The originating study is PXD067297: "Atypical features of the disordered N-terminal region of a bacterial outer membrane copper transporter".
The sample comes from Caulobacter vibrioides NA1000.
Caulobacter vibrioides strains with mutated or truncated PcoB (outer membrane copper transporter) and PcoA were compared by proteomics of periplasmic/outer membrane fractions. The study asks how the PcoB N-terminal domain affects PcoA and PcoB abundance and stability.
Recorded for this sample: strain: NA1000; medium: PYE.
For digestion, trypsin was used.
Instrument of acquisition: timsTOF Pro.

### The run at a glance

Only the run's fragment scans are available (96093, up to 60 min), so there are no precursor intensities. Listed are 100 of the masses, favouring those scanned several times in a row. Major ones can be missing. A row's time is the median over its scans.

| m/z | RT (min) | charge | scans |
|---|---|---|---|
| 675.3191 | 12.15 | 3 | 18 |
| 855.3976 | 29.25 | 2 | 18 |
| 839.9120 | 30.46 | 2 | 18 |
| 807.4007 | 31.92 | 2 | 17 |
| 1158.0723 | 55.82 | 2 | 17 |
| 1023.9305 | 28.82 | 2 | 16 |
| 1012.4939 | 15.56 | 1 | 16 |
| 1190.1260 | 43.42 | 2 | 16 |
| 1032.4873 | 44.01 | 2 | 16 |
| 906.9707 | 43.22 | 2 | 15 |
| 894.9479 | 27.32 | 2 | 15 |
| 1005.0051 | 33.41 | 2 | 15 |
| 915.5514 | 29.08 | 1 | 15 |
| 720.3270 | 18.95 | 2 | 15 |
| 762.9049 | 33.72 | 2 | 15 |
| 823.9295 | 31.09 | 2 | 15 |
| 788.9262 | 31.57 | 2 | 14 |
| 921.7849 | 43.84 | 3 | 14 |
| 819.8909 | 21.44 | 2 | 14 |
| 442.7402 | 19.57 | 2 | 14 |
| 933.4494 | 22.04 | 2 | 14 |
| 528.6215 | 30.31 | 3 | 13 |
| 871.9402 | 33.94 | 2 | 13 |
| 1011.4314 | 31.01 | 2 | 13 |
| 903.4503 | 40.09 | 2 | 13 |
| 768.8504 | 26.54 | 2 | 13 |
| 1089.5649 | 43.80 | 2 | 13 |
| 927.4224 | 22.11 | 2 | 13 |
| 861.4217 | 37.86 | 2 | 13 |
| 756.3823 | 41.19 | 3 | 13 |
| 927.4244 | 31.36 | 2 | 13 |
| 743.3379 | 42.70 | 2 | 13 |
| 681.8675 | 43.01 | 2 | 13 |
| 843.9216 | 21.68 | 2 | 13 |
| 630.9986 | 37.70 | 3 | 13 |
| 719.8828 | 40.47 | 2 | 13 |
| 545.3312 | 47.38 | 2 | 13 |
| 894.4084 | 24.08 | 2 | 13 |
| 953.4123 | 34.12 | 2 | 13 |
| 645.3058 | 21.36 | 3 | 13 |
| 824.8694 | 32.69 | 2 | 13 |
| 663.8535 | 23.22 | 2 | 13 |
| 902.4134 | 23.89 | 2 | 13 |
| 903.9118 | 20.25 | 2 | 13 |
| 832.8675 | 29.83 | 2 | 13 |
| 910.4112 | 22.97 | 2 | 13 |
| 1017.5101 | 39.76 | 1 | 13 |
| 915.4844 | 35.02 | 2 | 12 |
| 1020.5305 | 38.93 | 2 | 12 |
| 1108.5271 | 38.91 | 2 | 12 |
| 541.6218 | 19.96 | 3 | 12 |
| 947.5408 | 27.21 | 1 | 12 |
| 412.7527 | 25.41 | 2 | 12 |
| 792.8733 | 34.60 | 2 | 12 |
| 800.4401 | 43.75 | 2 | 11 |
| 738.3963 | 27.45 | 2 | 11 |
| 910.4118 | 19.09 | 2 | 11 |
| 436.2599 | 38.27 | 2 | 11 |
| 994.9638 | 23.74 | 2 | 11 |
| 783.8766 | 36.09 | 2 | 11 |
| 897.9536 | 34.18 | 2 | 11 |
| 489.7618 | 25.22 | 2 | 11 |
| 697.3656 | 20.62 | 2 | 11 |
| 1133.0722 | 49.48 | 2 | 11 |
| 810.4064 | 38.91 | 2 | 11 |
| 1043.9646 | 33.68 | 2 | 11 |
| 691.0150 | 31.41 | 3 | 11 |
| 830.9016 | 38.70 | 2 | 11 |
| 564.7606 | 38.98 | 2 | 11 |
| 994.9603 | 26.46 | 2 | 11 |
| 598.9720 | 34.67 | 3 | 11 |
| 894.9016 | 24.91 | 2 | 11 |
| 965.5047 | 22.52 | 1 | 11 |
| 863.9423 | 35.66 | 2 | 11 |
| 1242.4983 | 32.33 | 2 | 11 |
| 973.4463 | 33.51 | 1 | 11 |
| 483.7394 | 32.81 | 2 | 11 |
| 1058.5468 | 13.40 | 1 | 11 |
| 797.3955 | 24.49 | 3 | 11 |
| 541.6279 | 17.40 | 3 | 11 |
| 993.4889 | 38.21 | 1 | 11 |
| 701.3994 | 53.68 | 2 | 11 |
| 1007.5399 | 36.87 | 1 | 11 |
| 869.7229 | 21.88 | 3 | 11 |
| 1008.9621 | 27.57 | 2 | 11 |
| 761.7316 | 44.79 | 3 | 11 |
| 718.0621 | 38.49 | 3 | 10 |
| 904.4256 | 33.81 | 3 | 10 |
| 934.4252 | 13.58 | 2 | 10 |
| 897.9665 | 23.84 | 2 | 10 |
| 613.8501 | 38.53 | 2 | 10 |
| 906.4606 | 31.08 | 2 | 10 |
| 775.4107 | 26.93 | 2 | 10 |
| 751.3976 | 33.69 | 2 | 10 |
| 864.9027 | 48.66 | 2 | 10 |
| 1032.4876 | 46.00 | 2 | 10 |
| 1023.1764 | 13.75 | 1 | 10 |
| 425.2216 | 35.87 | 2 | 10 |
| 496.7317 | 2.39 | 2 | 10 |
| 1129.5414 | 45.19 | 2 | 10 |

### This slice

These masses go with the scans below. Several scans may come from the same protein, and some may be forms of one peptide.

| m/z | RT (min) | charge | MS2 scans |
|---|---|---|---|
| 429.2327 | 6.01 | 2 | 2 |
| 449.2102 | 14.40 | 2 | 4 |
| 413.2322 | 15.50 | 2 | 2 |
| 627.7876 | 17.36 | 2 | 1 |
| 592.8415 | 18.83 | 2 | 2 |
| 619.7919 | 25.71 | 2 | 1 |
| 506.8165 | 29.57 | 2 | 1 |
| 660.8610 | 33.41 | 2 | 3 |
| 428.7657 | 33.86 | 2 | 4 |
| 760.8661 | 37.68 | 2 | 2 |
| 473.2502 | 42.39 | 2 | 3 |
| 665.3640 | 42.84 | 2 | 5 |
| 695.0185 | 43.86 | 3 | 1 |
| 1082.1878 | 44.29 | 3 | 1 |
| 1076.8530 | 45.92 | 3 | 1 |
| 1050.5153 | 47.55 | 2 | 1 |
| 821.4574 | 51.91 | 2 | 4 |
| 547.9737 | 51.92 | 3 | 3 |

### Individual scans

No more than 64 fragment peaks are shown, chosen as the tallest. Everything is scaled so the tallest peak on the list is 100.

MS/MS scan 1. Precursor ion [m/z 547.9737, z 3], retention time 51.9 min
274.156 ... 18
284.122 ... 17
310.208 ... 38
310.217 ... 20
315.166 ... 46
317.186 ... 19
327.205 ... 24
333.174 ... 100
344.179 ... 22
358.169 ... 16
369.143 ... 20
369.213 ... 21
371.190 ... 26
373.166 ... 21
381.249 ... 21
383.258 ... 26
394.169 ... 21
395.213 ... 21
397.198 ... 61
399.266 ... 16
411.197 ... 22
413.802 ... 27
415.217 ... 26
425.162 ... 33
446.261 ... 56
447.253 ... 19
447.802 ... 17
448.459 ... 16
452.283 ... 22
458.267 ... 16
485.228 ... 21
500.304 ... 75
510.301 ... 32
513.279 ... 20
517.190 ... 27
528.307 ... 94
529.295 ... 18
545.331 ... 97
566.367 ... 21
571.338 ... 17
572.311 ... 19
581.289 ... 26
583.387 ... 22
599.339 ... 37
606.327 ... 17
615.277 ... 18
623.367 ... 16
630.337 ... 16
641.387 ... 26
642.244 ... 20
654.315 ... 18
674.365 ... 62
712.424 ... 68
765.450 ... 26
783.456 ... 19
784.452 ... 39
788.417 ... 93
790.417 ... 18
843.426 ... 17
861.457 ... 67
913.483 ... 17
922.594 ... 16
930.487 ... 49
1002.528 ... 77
Ion assignments: 315.166 (y3-H2O), 327.205 (IAAA internal), 333.174 (y3), 344.179 (ETI internal), 415.217 (b4), 446.261 (y4), 500.304 (a5), 510.301 (b5-H2O), 528.307 (b5), 545.331 (y5), 623.367 (b6-H2O), 641.387 (b6), 674.365 (y6), 712.424 (b7), 765.450 (b8-H2O), 783.456 (b8), 788.417 (y7), 930.487 (y9)
Peptide call: IAETIIAAANEVIEGK (99%)
From: Fumarate hydratase class II (fumC, Q9A6I5)

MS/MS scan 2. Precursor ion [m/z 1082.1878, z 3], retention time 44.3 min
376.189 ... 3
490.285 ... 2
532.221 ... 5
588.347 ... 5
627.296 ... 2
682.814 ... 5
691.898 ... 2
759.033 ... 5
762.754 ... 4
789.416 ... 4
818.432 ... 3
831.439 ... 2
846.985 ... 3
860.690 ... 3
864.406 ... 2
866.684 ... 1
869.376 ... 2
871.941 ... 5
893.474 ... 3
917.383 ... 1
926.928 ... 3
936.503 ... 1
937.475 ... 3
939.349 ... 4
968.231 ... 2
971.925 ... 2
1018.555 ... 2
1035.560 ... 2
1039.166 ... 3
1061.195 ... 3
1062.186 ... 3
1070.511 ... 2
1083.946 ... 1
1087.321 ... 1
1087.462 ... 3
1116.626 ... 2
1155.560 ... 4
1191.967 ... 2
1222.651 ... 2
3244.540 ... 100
Ion assignments: 376.189 (y3), 588.347 (y5), 627.296 (b5), 682.814 (y12^2), 831.439 (y7), 936.503 (b8), 1018.555 (b9-NH3), 1035.560 (b9), 3244.540 (prec)
Peptide call: LNDHFPLVVWQTGSGTQSNM[Oxidation]NANEVISNR (90%)
From: Fumarate hydratase class II (fumC, Q9A6I5)

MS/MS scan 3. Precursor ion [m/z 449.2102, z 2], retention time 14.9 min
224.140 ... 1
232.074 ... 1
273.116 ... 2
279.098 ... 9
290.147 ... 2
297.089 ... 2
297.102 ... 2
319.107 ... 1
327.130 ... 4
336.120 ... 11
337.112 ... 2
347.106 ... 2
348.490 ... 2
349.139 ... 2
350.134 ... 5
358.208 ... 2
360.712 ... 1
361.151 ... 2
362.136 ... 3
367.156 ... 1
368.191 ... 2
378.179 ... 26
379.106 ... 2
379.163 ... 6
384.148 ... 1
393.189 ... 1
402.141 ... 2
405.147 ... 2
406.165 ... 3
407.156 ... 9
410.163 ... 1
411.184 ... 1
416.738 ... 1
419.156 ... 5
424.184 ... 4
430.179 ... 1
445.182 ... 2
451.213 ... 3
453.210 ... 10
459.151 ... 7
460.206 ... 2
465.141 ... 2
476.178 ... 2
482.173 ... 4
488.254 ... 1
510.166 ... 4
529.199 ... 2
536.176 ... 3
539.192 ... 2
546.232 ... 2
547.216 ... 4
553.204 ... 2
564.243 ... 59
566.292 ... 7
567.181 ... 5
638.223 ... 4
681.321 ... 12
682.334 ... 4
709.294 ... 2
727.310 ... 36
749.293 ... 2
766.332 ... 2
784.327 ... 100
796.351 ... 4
Ion assignments: 232.074 (AC[Carbamidomethyl] internal), 279.098 (YD internal), 336.120 (GYD internal), 350.134 (YDA internal), 361.151 (y3-NH3), 378.179 (y3), 384.148 (y7-NH3^2), 407.156 (GYDA internal), 510.166 (YDAC[Carbamidomethyl] internal), 546.232 (y5-H2O), 547.216 (y5-NH3), 564.243 (y5), 709.294 (y6-H2O), 727.310 (y6), 766.332 (y7-H2O), 784.327 (y7)
Peptide call: LGYDAC[Carbamidomethyl]AK (98%)
From: Fumarate hydratase class II (fumC, Q9A6I5)
Likely co-fragmented peptide: TDDLYDR (2+, m/z 449.20): 290.147 (y2), 453.210 (y3), 566.292 (y4), 681.321 (y5), 796.351 (y6)

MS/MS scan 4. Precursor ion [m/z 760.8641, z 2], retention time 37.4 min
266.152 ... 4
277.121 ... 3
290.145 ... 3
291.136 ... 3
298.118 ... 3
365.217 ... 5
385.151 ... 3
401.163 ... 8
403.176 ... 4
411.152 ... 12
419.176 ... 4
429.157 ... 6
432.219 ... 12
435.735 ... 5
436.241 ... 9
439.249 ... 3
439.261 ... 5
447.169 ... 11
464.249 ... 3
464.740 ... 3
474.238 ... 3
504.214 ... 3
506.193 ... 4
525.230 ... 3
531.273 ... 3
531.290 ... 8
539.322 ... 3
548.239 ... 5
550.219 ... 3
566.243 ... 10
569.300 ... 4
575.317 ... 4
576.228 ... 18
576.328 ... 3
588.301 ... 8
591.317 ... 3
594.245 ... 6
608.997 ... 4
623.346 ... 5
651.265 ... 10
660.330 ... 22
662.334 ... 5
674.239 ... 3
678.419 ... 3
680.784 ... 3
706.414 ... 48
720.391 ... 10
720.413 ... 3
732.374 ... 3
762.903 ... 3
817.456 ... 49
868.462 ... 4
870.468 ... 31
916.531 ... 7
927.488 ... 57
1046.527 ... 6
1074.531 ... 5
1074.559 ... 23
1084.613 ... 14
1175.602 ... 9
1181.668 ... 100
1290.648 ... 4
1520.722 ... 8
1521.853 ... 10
Ion assignments: 290.145 (y2), 419.176 (a4), 429.157 (b4-H2O), 432.219 (y4), 435.735 (y8^2), 447.169 (b4), 464.249 (y9^2), 531.290 (y5), 566.243 (a5), 576.228 (b5-H2O), 588.301 (y11^2), 594.245 (b5), 651.265 (b6), 660.330 (y6), 870.468 (y8), 927.488 (y9), 1074.559 (y10), 1175.602 (y11), 1290.648 (y12), 1520.722 (prec)
Peptide call: ETDTFGPIEVAADR (99%)
From: Fumarate hydratase class II (fumC, Q9A6I5)

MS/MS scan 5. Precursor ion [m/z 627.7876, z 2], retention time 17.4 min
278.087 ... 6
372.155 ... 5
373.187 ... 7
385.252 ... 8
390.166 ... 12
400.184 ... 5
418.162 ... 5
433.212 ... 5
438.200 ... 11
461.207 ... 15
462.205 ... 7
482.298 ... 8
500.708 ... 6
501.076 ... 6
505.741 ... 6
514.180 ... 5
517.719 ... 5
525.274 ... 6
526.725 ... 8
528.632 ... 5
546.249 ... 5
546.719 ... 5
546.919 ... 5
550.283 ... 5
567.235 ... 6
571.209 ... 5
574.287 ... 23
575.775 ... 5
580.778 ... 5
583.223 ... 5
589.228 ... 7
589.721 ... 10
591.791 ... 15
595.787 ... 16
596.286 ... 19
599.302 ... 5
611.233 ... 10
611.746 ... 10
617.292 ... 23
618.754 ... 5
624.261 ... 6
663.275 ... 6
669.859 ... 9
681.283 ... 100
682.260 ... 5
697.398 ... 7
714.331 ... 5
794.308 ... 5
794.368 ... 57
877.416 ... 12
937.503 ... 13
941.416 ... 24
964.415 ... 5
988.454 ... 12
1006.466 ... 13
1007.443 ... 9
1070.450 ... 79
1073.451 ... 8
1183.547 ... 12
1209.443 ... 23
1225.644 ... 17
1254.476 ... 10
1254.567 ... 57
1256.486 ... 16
Ion assignments: 372.155 (IEM[Oxidation]-H2O internal), 390.166 (IEM[Oxidation] internal), 433.212 (a4), 438.200 (y4), 461.207 (b4), 462.205 (y9-H2O^2), 526.725 (y10-H2O^2), 567.235 (y5), 574.287 (b5), 595.787 (prec-CH4SO^2), 596.286 (prec-CH4SO^2 13C), 624.261 (y6), 663.275 (y7-H2O), 681.283 (y7), 794.368 (y8), 941.416 (y9), 964.415 (b9), 1070.450 (y10), 1183.547 (y11), 1254.567 (prec)
Peptide call: AIEM[Oxidation]LGGEM[Oxidation]GSK (99%)
From: Fumarate hydratase class II (fumC, Q9A6I5)

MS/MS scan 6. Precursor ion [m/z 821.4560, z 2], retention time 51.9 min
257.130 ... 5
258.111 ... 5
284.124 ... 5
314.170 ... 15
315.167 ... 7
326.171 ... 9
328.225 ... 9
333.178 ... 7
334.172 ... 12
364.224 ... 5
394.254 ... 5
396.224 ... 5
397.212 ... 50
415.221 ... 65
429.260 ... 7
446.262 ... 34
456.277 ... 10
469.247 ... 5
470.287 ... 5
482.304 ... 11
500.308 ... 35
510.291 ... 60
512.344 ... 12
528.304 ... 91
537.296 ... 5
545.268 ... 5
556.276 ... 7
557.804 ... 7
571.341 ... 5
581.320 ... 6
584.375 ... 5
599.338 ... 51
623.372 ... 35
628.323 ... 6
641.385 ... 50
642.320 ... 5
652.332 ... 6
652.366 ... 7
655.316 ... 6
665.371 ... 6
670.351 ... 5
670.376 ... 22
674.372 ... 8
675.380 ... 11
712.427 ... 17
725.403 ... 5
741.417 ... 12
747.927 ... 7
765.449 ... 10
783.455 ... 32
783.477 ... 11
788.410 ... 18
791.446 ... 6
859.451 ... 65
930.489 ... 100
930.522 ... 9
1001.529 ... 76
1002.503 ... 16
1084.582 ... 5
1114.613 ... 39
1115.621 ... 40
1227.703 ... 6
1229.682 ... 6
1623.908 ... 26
Same neutral mass as scan 1, at another charge and at about the same time. Shared peaks include that scan's b6, b7, b8, y3, y4, y6, y7 and y9.
Ion assignments: 314.170 (b3), 315.167 (y3-H2O), 328.225 (TII internal), 333.178 (y3), 397.212 (b4-H2O), 415.221 (b4), 446.262 (y4), 500.308 (a5), 510.291 (b5-H2O), 528.304 (b5), 557.804 (y11^2), 623.372 (b6-H2O), 641.385 (b6), 674.372 (y6), 712.427 (b7), 765.449 (b8-H2O), 783.455 (b8), 788.410 (y7), 859.451 (y8), 930.489 (y9), 1001.529 (y10), 1114.613 (y11), 1115.621 (y11 13C), 1227.703 (y12)
Peptide call: IAETIIAAANEVIEGK (99%)
From: Fumarate hydratase class II (fumC, Q9A6I5)

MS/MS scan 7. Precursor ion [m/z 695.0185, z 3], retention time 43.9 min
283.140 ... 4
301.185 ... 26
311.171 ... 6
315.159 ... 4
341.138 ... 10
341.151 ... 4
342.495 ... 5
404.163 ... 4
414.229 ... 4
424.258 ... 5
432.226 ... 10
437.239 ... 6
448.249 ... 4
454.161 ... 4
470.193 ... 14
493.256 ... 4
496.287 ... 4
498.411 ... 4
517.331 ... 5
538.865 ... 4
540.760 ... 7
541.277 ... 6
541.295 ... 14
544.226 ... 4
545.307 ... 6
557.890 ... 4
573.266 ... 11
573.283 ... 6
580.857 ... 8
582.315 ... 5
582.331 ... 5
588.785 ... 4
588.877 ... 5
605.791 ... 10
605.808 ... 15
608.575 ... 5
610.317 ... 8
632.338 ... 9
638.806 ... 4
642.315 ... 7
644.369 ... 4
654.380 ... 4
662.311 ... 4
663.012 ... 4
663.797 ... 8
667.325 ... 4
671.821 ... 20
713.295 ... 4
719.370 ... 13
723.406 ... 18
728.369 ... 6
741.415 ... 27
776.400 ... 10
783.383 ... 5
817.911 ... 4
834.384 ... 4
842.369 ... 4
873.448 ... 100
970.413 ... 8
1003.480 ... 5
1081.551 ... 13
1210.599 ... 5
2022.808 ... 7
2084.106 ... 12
Ion assignments: 301.185 (y3), 432.226 (y4), 541.295 (b6), 545.307 (y5), 573.266 (PGSSIM internal), 610.317 (b7-H2O), 632.338 (y6), 671.821 (y13^2), 719.370 (y7), 723.406 (b8-H2O), 728.369 (y14^2), 741.415 (b8), 776.400 (y8), 873.448 (y9), 1081.551 (b11), 1210.599 (b12)
Peptide call: AGLGELSLPENEPGSSIMPGK (99%)
From: Fumarate hydratase class II (fumC, Q9A6I5)

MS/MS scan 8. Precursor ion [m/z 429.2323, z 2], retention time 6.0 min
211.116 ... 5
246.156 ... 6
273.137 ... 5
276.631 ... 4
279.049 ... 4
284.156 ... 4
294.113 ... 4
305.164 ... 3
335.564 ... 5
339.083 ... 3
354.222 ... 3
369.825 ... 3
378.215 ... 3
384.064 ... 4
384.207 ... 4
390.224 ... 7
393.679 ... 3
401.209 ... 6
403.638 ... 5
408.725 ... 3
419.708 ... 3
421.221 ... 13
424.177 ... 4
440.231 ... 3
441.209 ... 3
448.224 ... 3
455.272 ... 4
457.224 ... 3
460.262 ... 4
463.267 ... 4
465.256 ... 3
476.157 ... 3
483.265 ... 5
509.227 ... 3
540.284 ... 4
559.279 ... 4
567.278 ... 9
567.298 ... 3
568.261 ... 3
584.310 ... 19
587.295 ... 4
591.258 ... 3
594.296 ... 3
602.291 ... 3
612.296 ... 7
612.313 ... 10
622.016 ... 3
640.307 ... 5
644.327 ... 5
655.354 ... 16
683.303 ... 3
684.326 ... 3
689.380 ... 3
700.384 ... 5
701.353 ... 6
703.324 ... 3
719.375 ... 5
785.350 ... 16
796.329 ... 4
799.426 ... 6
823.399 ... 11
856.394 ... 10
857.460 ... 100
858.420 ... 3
Ion assignments: 246.156 (y2), 455.272 (a5), 465.256 (b5-H2O), 483.265 (b5), 584.310 (a6), 594.296 (b6-H2O), 612.313 (b6), 644.327 (y6), 684.326 (y7-NH3), 701.353 (y7), 857.460 (prec)
Peptide call: RGPATEAR (90%)
From: Heat shock protein 15 (CCNA_00693, A0A0H3C624)

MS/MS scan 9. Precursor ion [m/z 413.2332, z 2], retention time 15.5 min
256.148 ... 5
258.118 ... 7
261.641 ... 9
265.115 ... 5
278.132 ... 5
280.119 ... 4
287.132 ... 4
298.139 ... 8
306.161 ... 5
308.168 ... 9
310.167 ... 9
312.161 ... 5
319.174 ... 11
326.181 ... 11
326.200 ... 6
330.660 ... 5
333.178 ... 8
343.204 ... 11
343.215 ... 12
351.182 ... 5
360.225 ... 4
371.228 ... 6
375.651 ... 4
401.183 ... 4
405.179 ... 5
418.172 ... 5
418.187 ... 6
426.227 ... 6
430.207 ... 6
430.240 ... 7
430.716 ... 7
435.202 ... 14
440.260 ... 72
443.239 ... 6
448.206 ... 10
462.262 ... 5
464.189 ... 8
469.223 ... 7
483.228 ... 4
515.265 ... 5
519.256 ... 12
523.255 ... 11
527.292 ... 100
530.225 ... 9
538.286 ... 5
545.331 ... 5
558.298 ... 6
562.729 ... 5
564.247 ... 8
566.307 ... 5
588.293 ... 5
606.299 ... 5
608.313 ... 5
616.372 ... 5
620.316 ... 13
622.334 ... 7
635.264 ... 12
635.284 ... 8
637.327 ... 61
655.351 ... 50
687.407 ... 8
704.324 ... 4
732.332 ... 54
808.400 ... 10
Ion assignments: 319.174 (y6-H2O^2), 326.181 (y3-NH3), 343.204 (y3), 440.260 (y4), 527.292 (y5), 655.351 (y6)
Peptide call: GLQSPARP (98%)
From: Glutathione S-transferase (CCNA_01376, A0A0H3C976)

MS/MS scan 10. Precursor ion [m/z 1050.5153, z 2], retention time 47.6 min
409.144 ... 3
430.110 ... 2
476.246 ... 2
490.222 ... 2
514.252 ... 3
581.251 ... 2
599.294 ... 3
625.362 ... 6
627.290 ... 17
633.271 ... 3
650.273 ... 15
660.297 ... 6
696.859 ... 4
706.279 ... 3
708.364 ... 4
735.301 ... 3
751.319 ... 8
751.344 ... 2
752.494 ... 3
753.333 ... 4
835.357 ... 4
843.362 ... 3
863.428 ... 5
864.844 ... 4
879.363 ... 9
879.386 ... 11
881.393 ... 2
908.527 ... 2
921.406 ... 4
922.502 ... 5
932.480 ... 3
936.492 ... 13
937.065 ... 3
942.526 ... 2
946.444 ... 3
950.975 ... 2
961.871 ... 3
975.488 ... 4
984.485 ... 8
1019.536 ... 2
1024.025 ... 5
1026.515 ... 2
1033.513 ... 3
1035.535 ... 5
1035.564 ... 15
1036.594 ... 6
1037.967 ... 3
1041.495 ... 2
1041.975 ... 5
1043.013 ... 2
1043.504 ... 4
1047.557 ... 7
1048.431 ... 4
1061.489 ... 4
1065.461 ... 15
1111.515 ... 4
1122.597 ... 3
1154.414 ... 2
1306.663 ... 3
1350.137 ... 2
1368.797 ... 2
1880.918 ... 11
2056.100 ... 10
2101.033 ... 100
Against scan 2, the neutral mass is about 1144.53 Da lighter. The peaks in common include scan 2's b5, b8 and b9.
Ion assignments: 599.294 (a5), 627.290 (b5), 650.273 (y7), 751.319 (y8), 879.386 (y9), 936.492 (b8), 975.488 (b18-H2O^2), 984.485 (b18^2), 1035.564 (b9), 1041.495 (prec-H2O^2), 1048.431 (y10-NH3), 1065.461 (y10), 1880.918 (b17)
Peptide call: LNDHFPLVVWQTGSGTQSN (90%)
From: Fumarate hydratase class II (fumC, Q9A6I5)

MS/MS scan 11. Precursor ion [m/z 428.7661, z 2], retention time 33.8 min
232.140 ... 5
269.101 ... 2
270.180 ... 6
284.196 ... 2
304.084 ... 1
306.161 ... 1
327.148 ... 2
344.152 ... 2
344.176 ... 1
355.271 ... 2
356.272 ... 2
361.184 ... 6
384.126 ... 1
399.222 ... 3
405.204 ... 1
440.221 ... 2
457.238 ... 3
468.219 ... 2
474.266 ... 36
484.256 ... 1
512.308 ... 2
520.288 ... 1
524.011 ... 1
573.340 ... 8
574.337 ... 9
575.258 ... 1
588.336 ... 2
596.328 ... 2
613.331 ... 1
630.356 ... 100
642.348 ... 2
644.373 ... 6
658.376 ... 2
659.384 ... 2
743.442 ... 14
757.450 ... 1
Ion assignments: 232.140 (y2), 270.180 (LGV internal), 284.196 (b3), 344.152 (y3-NH3), 361.184 (y3), 399.222 (GVLE internal), 457.238 (y4-NH3), 474.266 (y4), 573.340 (y5), 613.331 (y6-NH3), 630.356 (y6), 743.442 (y7)
Peptide call: LLGVLEGR (99%)
From: Glutathione S-transferase (CCNA_01376, A0A0H3C976)

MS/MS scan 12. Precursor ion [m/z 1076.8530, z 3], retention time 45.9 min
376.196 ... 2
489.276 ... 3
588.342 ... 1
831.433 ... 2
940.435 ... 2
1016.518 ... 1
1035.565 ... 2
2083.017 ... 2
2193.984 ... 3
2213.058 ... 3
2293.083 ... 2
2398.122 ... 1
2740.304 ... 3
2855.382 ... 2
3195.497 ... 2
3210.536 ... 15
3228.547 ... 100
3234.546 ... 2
Compared with scan 2, this peptide measures about 16.00 Da lighter. Recurring here: scan 2's b9, y3, y5 and y7.
Ion assignments: 376.196 (y3), 489.276 (y4), 588.342 (y5), 831.433 (y7), 940.435 (y18^2), 1016.518 (y9), 1035.565 (b9), 2193.984 (y20), 2213.058 (b20), 2293.083 (y21), 2398.122 (b22), 2740.304 (b25), 3228.547 (prec)
Peptide call: LNDHFPLVVWQTGSGTQSNMNANEVISNR (90%)
From: Fumarate hydratase class II (fumC, Q9A6I5)

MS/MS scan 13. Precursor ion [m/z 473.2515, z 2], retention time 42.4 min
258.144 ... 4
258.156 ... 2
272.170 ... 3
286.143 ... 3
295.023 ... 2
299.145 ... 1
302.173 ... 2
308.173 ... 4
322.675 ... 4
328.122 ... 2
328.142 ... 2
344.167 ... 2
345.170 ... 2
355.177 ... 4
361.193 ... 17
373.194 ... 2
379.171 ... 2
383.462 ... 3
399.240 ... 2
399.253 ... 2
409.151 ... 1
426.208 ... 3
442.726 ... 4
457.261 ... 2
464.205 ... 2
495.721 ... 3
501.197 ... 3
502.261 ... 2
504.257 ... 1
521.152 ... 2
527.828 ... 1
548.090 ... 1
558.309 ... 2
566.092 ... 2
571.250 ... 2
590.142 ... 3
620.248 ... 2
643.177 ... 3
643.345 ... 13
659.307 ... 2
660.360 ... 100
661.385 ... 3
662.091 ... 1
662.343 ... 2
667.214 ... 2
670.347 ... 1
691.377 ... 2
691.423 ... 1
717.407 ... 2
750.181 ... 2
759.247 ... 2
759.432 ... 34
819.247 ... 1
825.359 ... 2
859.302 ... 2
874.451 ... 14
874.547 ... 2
Ion assignments: 258.144 (a3), 286.143 (b3), 344.167 (y2-NH3), 361.193 (y2), 399.240 (VWL internal), 457.261 (y3-NH3), 643.345 (y4-NH3), 660.360 (y4), 759.432 (y5), 874.451 (y6)
Peptide call: ADVWLWR (95%)
From: Heat shock protein 15 (CCNA_00693, A0A0H3C624)

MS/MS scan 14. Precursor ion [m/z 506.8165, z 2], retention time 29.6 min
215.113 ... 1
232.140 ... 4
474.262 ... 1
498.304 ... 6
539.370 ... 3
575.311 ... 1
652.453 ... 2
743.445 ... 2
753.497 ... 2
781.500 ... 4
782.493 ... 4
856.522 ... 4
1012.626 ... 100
Against scan 11, the neutral mass is about 156.10 Da heavier. The peaks in common include that scan's y2, y4 and y7.
Ion assignments: 215.113 (y2-NH3), 232.140 (y2), 474.262 (y4), 498.304 (prec-NH3^2), 539.370 (b5), 652.453 (b6), 743.445 (y7), 753.497 (a7), 781.500 (b7), 856.522 (y8), 1012.626 (prec)
Peptide call: RLLGVLEGR (99%)
From: Glutathione S-transferase (CCNA_01376, A0A0H3C976)

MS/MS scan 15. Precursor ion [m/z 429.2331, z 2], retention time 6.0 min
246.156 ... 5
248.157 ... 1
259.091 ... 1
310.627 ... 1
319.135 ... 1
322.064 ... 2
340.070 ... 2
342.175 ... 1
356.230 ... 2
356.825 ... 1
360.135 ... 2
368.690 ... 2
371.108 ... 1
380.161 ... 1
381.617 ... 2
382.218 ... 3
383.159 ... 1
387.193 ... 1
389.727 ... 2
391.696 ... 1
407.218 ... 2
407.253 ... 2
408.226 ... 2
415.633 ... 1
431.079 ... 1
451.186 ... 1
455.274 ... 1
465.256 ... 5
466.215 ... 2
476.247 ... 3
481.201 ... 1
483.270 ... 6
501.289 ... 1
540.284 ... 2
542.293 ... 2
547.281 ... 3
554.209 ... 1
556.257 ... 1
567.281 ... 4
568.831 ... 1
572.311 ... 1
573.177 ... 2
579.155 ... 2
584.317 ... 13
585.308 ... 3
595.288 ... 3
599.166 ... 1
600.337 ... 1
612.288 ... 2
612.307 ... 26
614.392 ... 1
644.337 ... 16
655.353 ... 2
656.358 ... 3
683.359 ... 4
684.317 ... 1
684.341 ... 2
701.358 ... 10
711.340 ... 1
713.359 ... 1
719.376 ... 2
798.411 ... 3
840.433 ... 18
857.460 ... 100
The same precursor as scan 8 and at about the same time. The peaks in common include scan 8's b5, b6, y2, y6 and y7.
Ion assignments: 246.156 (y2), 342.175 (b7^2), 382.218 (b4), 455.274 (a5), 465.256 (b5-H2O), 476.247 (y4), 483.270 (b5), 547.281 (y5), 584.317 (a6), 595.288 (b6-NH3), 612.307 (b6), 644.337 (y6), 655.353 (a7), 683.359 (b7), 684.341 (y7-NH3), 701.358 (y7), 857.460 (prec)
Peptide call: RGPATEAR (99%)
From: Heat shock protein 15 (CCNA_00693, A0A0H3C624)

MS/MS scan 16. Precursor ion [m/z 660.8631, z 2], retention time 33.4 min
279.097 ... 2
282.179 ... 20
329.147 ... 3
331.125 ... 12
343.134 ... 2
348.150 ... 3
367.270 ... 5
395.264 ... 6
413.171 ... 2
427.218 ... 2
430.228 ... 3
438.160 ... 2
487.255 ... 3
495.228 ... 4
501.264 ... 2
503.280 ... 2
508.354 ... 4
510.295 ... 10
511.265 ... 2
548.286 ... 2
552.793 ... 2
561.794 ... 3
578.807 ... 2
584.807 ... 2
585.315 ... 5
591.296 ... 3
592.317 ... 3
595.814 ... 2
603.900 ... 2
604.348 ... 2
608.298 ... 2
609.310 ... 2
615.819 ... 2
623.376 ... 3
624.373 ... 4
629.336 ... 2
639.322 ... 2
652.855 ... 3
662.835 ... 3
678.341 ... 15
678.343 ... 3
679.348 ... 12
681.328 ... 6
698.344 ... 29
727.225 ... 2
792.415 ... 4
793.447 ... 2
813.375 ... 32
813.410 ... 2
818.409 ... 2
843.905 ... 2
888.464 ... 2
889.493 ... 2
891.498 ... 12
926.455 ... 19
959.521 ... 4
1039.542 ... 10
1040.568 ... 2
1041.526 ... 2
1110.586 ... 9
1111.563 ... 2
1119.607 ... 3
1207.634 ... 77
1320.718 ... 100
Ion assignments: 282.179 (b3), 367.270 (a4), 395.264 (b4), 430.228 (y4), 487.255 (y5), 508.354 (b5), 510.295 (PAIID internal), 511.265 (y10-H2O^2), 595.814 (y12-NH3^2), 623.376 (b6), 681.328 (y7-NH3), 698.344 (y7), 813.375 (y8), 891.498 (b9), 926.455 (y9), 1039.542 (y10), 1110.586 (y11), 1207.634 (y12), 1320.718 (prec)
Peptide call: IPAIIDPNGPEGK (99%)
From: Glutathione S-transferase (CCNA_01376, A0A0H3C976)

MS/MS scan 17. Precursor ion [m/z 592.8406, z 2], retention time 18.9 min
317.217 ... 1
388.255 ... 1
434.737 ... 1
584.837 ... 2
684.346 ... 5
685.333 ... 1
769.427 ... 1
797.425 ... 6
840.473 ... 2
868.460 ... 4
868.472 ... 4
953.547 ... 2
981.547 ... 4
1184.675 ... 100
Ion assignments: 317.217 (y3), 388.255 (y4), 434.737 (b9^2), 684.346 (b7), 769.427 (a8), 797.425 (b8), 840.473 (a9), 868.460 (b9), 953.547 (a10), 981.547 (b10), 1184.675 (prec)
Peptide call: RAAAEANLALGK (90%)
From: Fumarate hydratase class II (fumC, Q9A6I5)

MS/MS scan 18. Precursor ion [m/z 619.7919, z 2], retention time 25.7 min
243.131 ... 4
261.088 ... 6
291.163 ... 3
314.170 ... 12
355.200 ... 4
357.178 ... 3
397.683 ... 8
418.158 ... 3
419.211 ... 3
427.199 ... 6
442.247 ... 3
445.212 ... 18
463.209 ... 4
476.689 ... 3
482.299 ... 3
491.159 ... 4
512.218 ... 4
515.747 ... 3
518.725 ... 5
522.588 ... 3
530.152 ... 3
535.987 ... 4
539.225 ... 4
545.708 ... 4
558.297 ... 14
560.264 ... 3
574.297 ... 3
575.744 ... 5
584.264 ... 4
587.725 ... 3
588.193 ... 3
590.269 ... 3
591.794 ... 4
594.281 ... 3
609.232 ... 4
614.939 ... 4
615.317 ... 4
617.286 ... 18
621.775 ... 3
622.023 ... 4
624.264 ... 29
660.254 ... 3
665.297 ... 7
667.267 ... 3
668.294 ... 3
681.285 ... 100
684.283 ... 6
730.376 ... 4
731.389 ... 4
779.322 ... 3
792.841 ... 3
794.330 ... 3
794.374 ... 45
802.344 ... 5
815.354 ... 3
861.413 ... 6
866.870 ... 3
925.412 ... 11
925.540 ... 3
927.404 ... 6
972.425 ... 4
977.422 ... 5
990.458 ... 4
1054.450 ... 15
Compared with scan 5, the neutral mass is about 15.99 Da lighter. The peaks in common include that scan's y6, y7 and y8. Moved by the same mass: that scan's b4 to 445.212, b5 to 558.297, y9 to 925.412, y10 to 1054.450.
Ion assignments: 243.131 (IE internal), 261.088 (EM internal), 291.163 (y3), 314.170 (b3), 357.178 (LGGE internal), 397.683 (y8^2), 427.199 (b4-H2O), 445.212 (b4), 463.209 (y9^2), 518.725 (y10-H2O^2), 558.297 (b5), 560.264 (y6-CH4SO), 584.264 (y11^2), 615.317 (b6), 617.286 (y7-CH4SO), 624.264 (y6), 681.285 (y7), 730.376 (y8-CH4SO), 794.374 (y8), 861.413 (y9-CH4SO), 925.412 (y9), 990.458 (y10-CH4SO), 1054.450 (y10)
Peptide call: AIEMLGGEM[Oxidation]GSK (99%)
From: Fumarate hydratase class II (fumC, Q9A6I5)

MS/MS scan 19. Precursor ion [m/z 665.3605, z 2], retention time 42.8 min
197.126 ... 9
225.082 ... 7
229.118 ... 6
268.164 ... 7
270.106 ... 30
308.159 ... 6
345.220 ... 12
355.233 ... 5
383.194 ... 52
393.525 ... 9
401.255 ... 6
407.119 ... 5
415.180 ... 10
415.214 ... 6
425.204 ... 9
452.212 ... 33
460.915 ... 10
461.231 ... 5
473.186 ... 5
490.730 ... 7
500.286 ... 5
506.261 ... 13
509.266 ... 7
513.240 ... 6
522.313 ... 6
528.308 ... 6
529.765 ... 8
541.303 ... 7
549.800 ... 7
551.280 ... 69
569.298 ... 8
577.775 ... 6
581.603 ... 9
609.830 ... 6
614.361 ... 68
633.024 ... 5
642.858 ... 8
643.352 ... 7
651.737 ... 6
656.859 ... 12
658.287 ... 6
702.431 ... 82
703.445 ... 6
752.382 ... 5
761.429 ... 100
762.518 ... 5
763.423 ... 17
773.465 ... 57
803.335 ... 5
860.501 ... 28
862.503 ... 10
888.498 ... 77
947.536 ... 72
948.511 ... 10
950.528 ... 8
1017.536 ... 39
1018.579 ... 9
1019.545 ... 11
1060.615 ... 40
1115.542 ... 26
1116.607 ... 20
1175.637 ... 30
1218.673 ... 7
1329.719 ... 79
Ion assignments: 229.118 (DL internal), 270.106 (b2), 383.194 (b3), 452.212 (b4-H2O), 500.286 (y4-NH3), 551.280 (b5-H2O), 569.298 (b5), 614.361 (y5), 656.859 (prec-NH3^2), 761.429 (y6), 860.501 (y7), 947.536 (y8), 1060.615 (y9), 1175.637 (y10), 1329.719 (prec)
Peptide call: [Carbamidomethyl]-PDLSVFPITQR (85%); other (15%)
From: Glutathione S-transferase (CCNA_01376, A0A0H3C976)

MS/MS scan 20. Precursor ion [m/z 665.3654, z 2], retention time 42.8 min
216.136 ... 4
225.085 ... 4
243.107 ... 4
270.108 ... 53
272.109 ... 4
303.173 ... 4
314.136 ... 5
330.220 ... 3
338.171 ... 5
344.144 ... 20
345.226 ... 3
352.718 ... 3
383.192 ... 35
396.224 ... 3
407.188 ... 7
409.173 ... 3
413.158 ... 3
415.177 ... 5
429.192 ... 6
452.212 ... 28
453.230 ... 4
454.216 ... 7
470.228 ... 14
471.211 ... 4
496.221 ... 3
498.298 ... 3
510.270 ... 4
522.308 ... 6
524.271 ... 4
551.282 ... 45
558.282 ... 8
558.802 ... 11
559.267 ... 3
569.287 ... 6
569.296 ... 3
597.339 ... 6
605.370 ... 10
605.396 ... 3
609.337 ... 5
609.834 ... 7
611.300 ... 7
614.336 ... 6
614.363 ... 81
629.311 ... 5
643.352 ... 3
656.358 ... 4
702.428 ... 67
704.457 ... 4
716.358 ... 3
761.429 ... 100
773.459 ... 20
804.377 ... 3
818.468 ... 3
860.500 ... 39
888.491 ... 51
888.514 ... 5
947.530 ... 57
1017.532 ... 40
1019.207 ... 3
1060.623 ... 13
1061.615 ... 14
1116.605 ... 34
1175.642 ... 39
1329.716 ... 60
The same precursor as scan 19 and at about the same time. The peaks in common include scan 19's b3, b5, y5, y6, y7, y8, y9 and y10.
Ion assignments: 270.108 (b2), 303.173 (y2), 383.192 (b3), 452.212 (b4-H2O), 470.228 (b4), 551.282 (b5-H2O), 569.296 (b5), 597.339 (y5-NH3), 614.363 (y5), 656.358 (prec-H2O^2), 716.358 (b6), 761.429 (y6), 860.500 (y7), 947.530 (y8), 1060.623 (y9), 1175.642 (y10), 1329.716 (prec)
Peptide call: [Carbamidomethyl]-PDLSVFPITQR (80%); other (20%)
From: Glutathione S-transferase (CCNA_01376, A0A0H3C976), if the peptide is right

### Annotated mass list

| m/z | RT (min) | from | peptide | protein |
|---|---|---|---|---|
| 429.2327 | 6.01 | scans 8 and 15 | RGPATEAR | Heat shock protein 15 (A0A0H3C624) |
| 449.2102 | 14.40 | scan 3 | LGYDAC[Carbamidomethyl]AK | fumC |
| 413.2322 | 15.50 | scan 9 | GLQSPARP | Glutathione S-transferase (A0A0H3C976) |
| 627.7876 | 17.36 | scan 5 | AIEM[Oxidation]LGGEM[Oxidation]GSK | fumC |
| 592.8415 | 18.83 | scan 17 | RAAAEANLALGK | fumC |
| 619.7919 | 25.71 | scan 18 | AIEMLGGEM[Oxidation]GSK | fumC |
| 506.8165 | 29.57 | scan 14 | RLLGVLEGR | Glutathione S-transferase (A0A0H3C976) |
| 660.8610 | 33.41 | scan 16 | IPAIIDPNGPEGK | Glutathione S-transferase (A0A0H3C976) |
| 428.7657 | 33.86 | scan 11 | LLGVLEGR | Glutathione S-transferase (A0A0H3C976) |
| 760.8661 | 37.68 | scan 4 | ETDTFGPIEVAADR | fumC |
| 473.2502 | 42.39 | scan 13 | ADVWLWR | Heat shock protein 15 (A0A0H3C624) |
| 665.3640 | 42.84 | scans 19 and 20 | [Carbamidomethyl]-PDLSVFPITQR | Glutathione S-transferase (A0A0H3C976) |
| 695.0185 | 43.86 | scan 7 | AGLGELSLPENEPGSSIMPGK | fumC |
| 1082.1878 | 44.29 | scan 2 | LNDHFPLVVWQTGSGTQSNM[Oxidation]NANEVISNR | fumC |
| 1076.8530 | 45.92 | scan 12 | LNDHFPLVVWQTGSGTQSNMNANEVISNR | fumC |
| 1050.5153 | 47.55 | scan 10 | LNDHFPLVVWQTGSGTQSN | fumC |
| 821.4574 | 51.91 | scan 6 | IAETIIAAANEVIEGK | fumC |
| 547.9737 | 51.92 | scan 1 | IAETIIAAANEVIEGK | fumC |

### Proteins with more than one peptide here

- Scans 1, 2, 3, 4, 5, 6, 7, 10, 12, 17 and 18: 8 peptides of Fumarate hydratase class II (fumC, Q9A6I5). These scans cover residues 7-20, 53-64, 69-125, 304-324 and 416-423 of its 463 residues.
- Scans 8, 13 and 15: 2 peptides of Heat shock protein 15 (CCNA_00693, A0A0H3C624). These scans cover residues 14-20 and 83-90 of its 97 residues.
- Scans 9, 11, 14, 16 and 19: 5 peptides of Glutathione S-transferase (CCNA_01376, A0A0H3C976). These scans cover residues 2-12, 71-83, 159-167 and 227-234 of its 234 residues. Scan 20 may belong here too.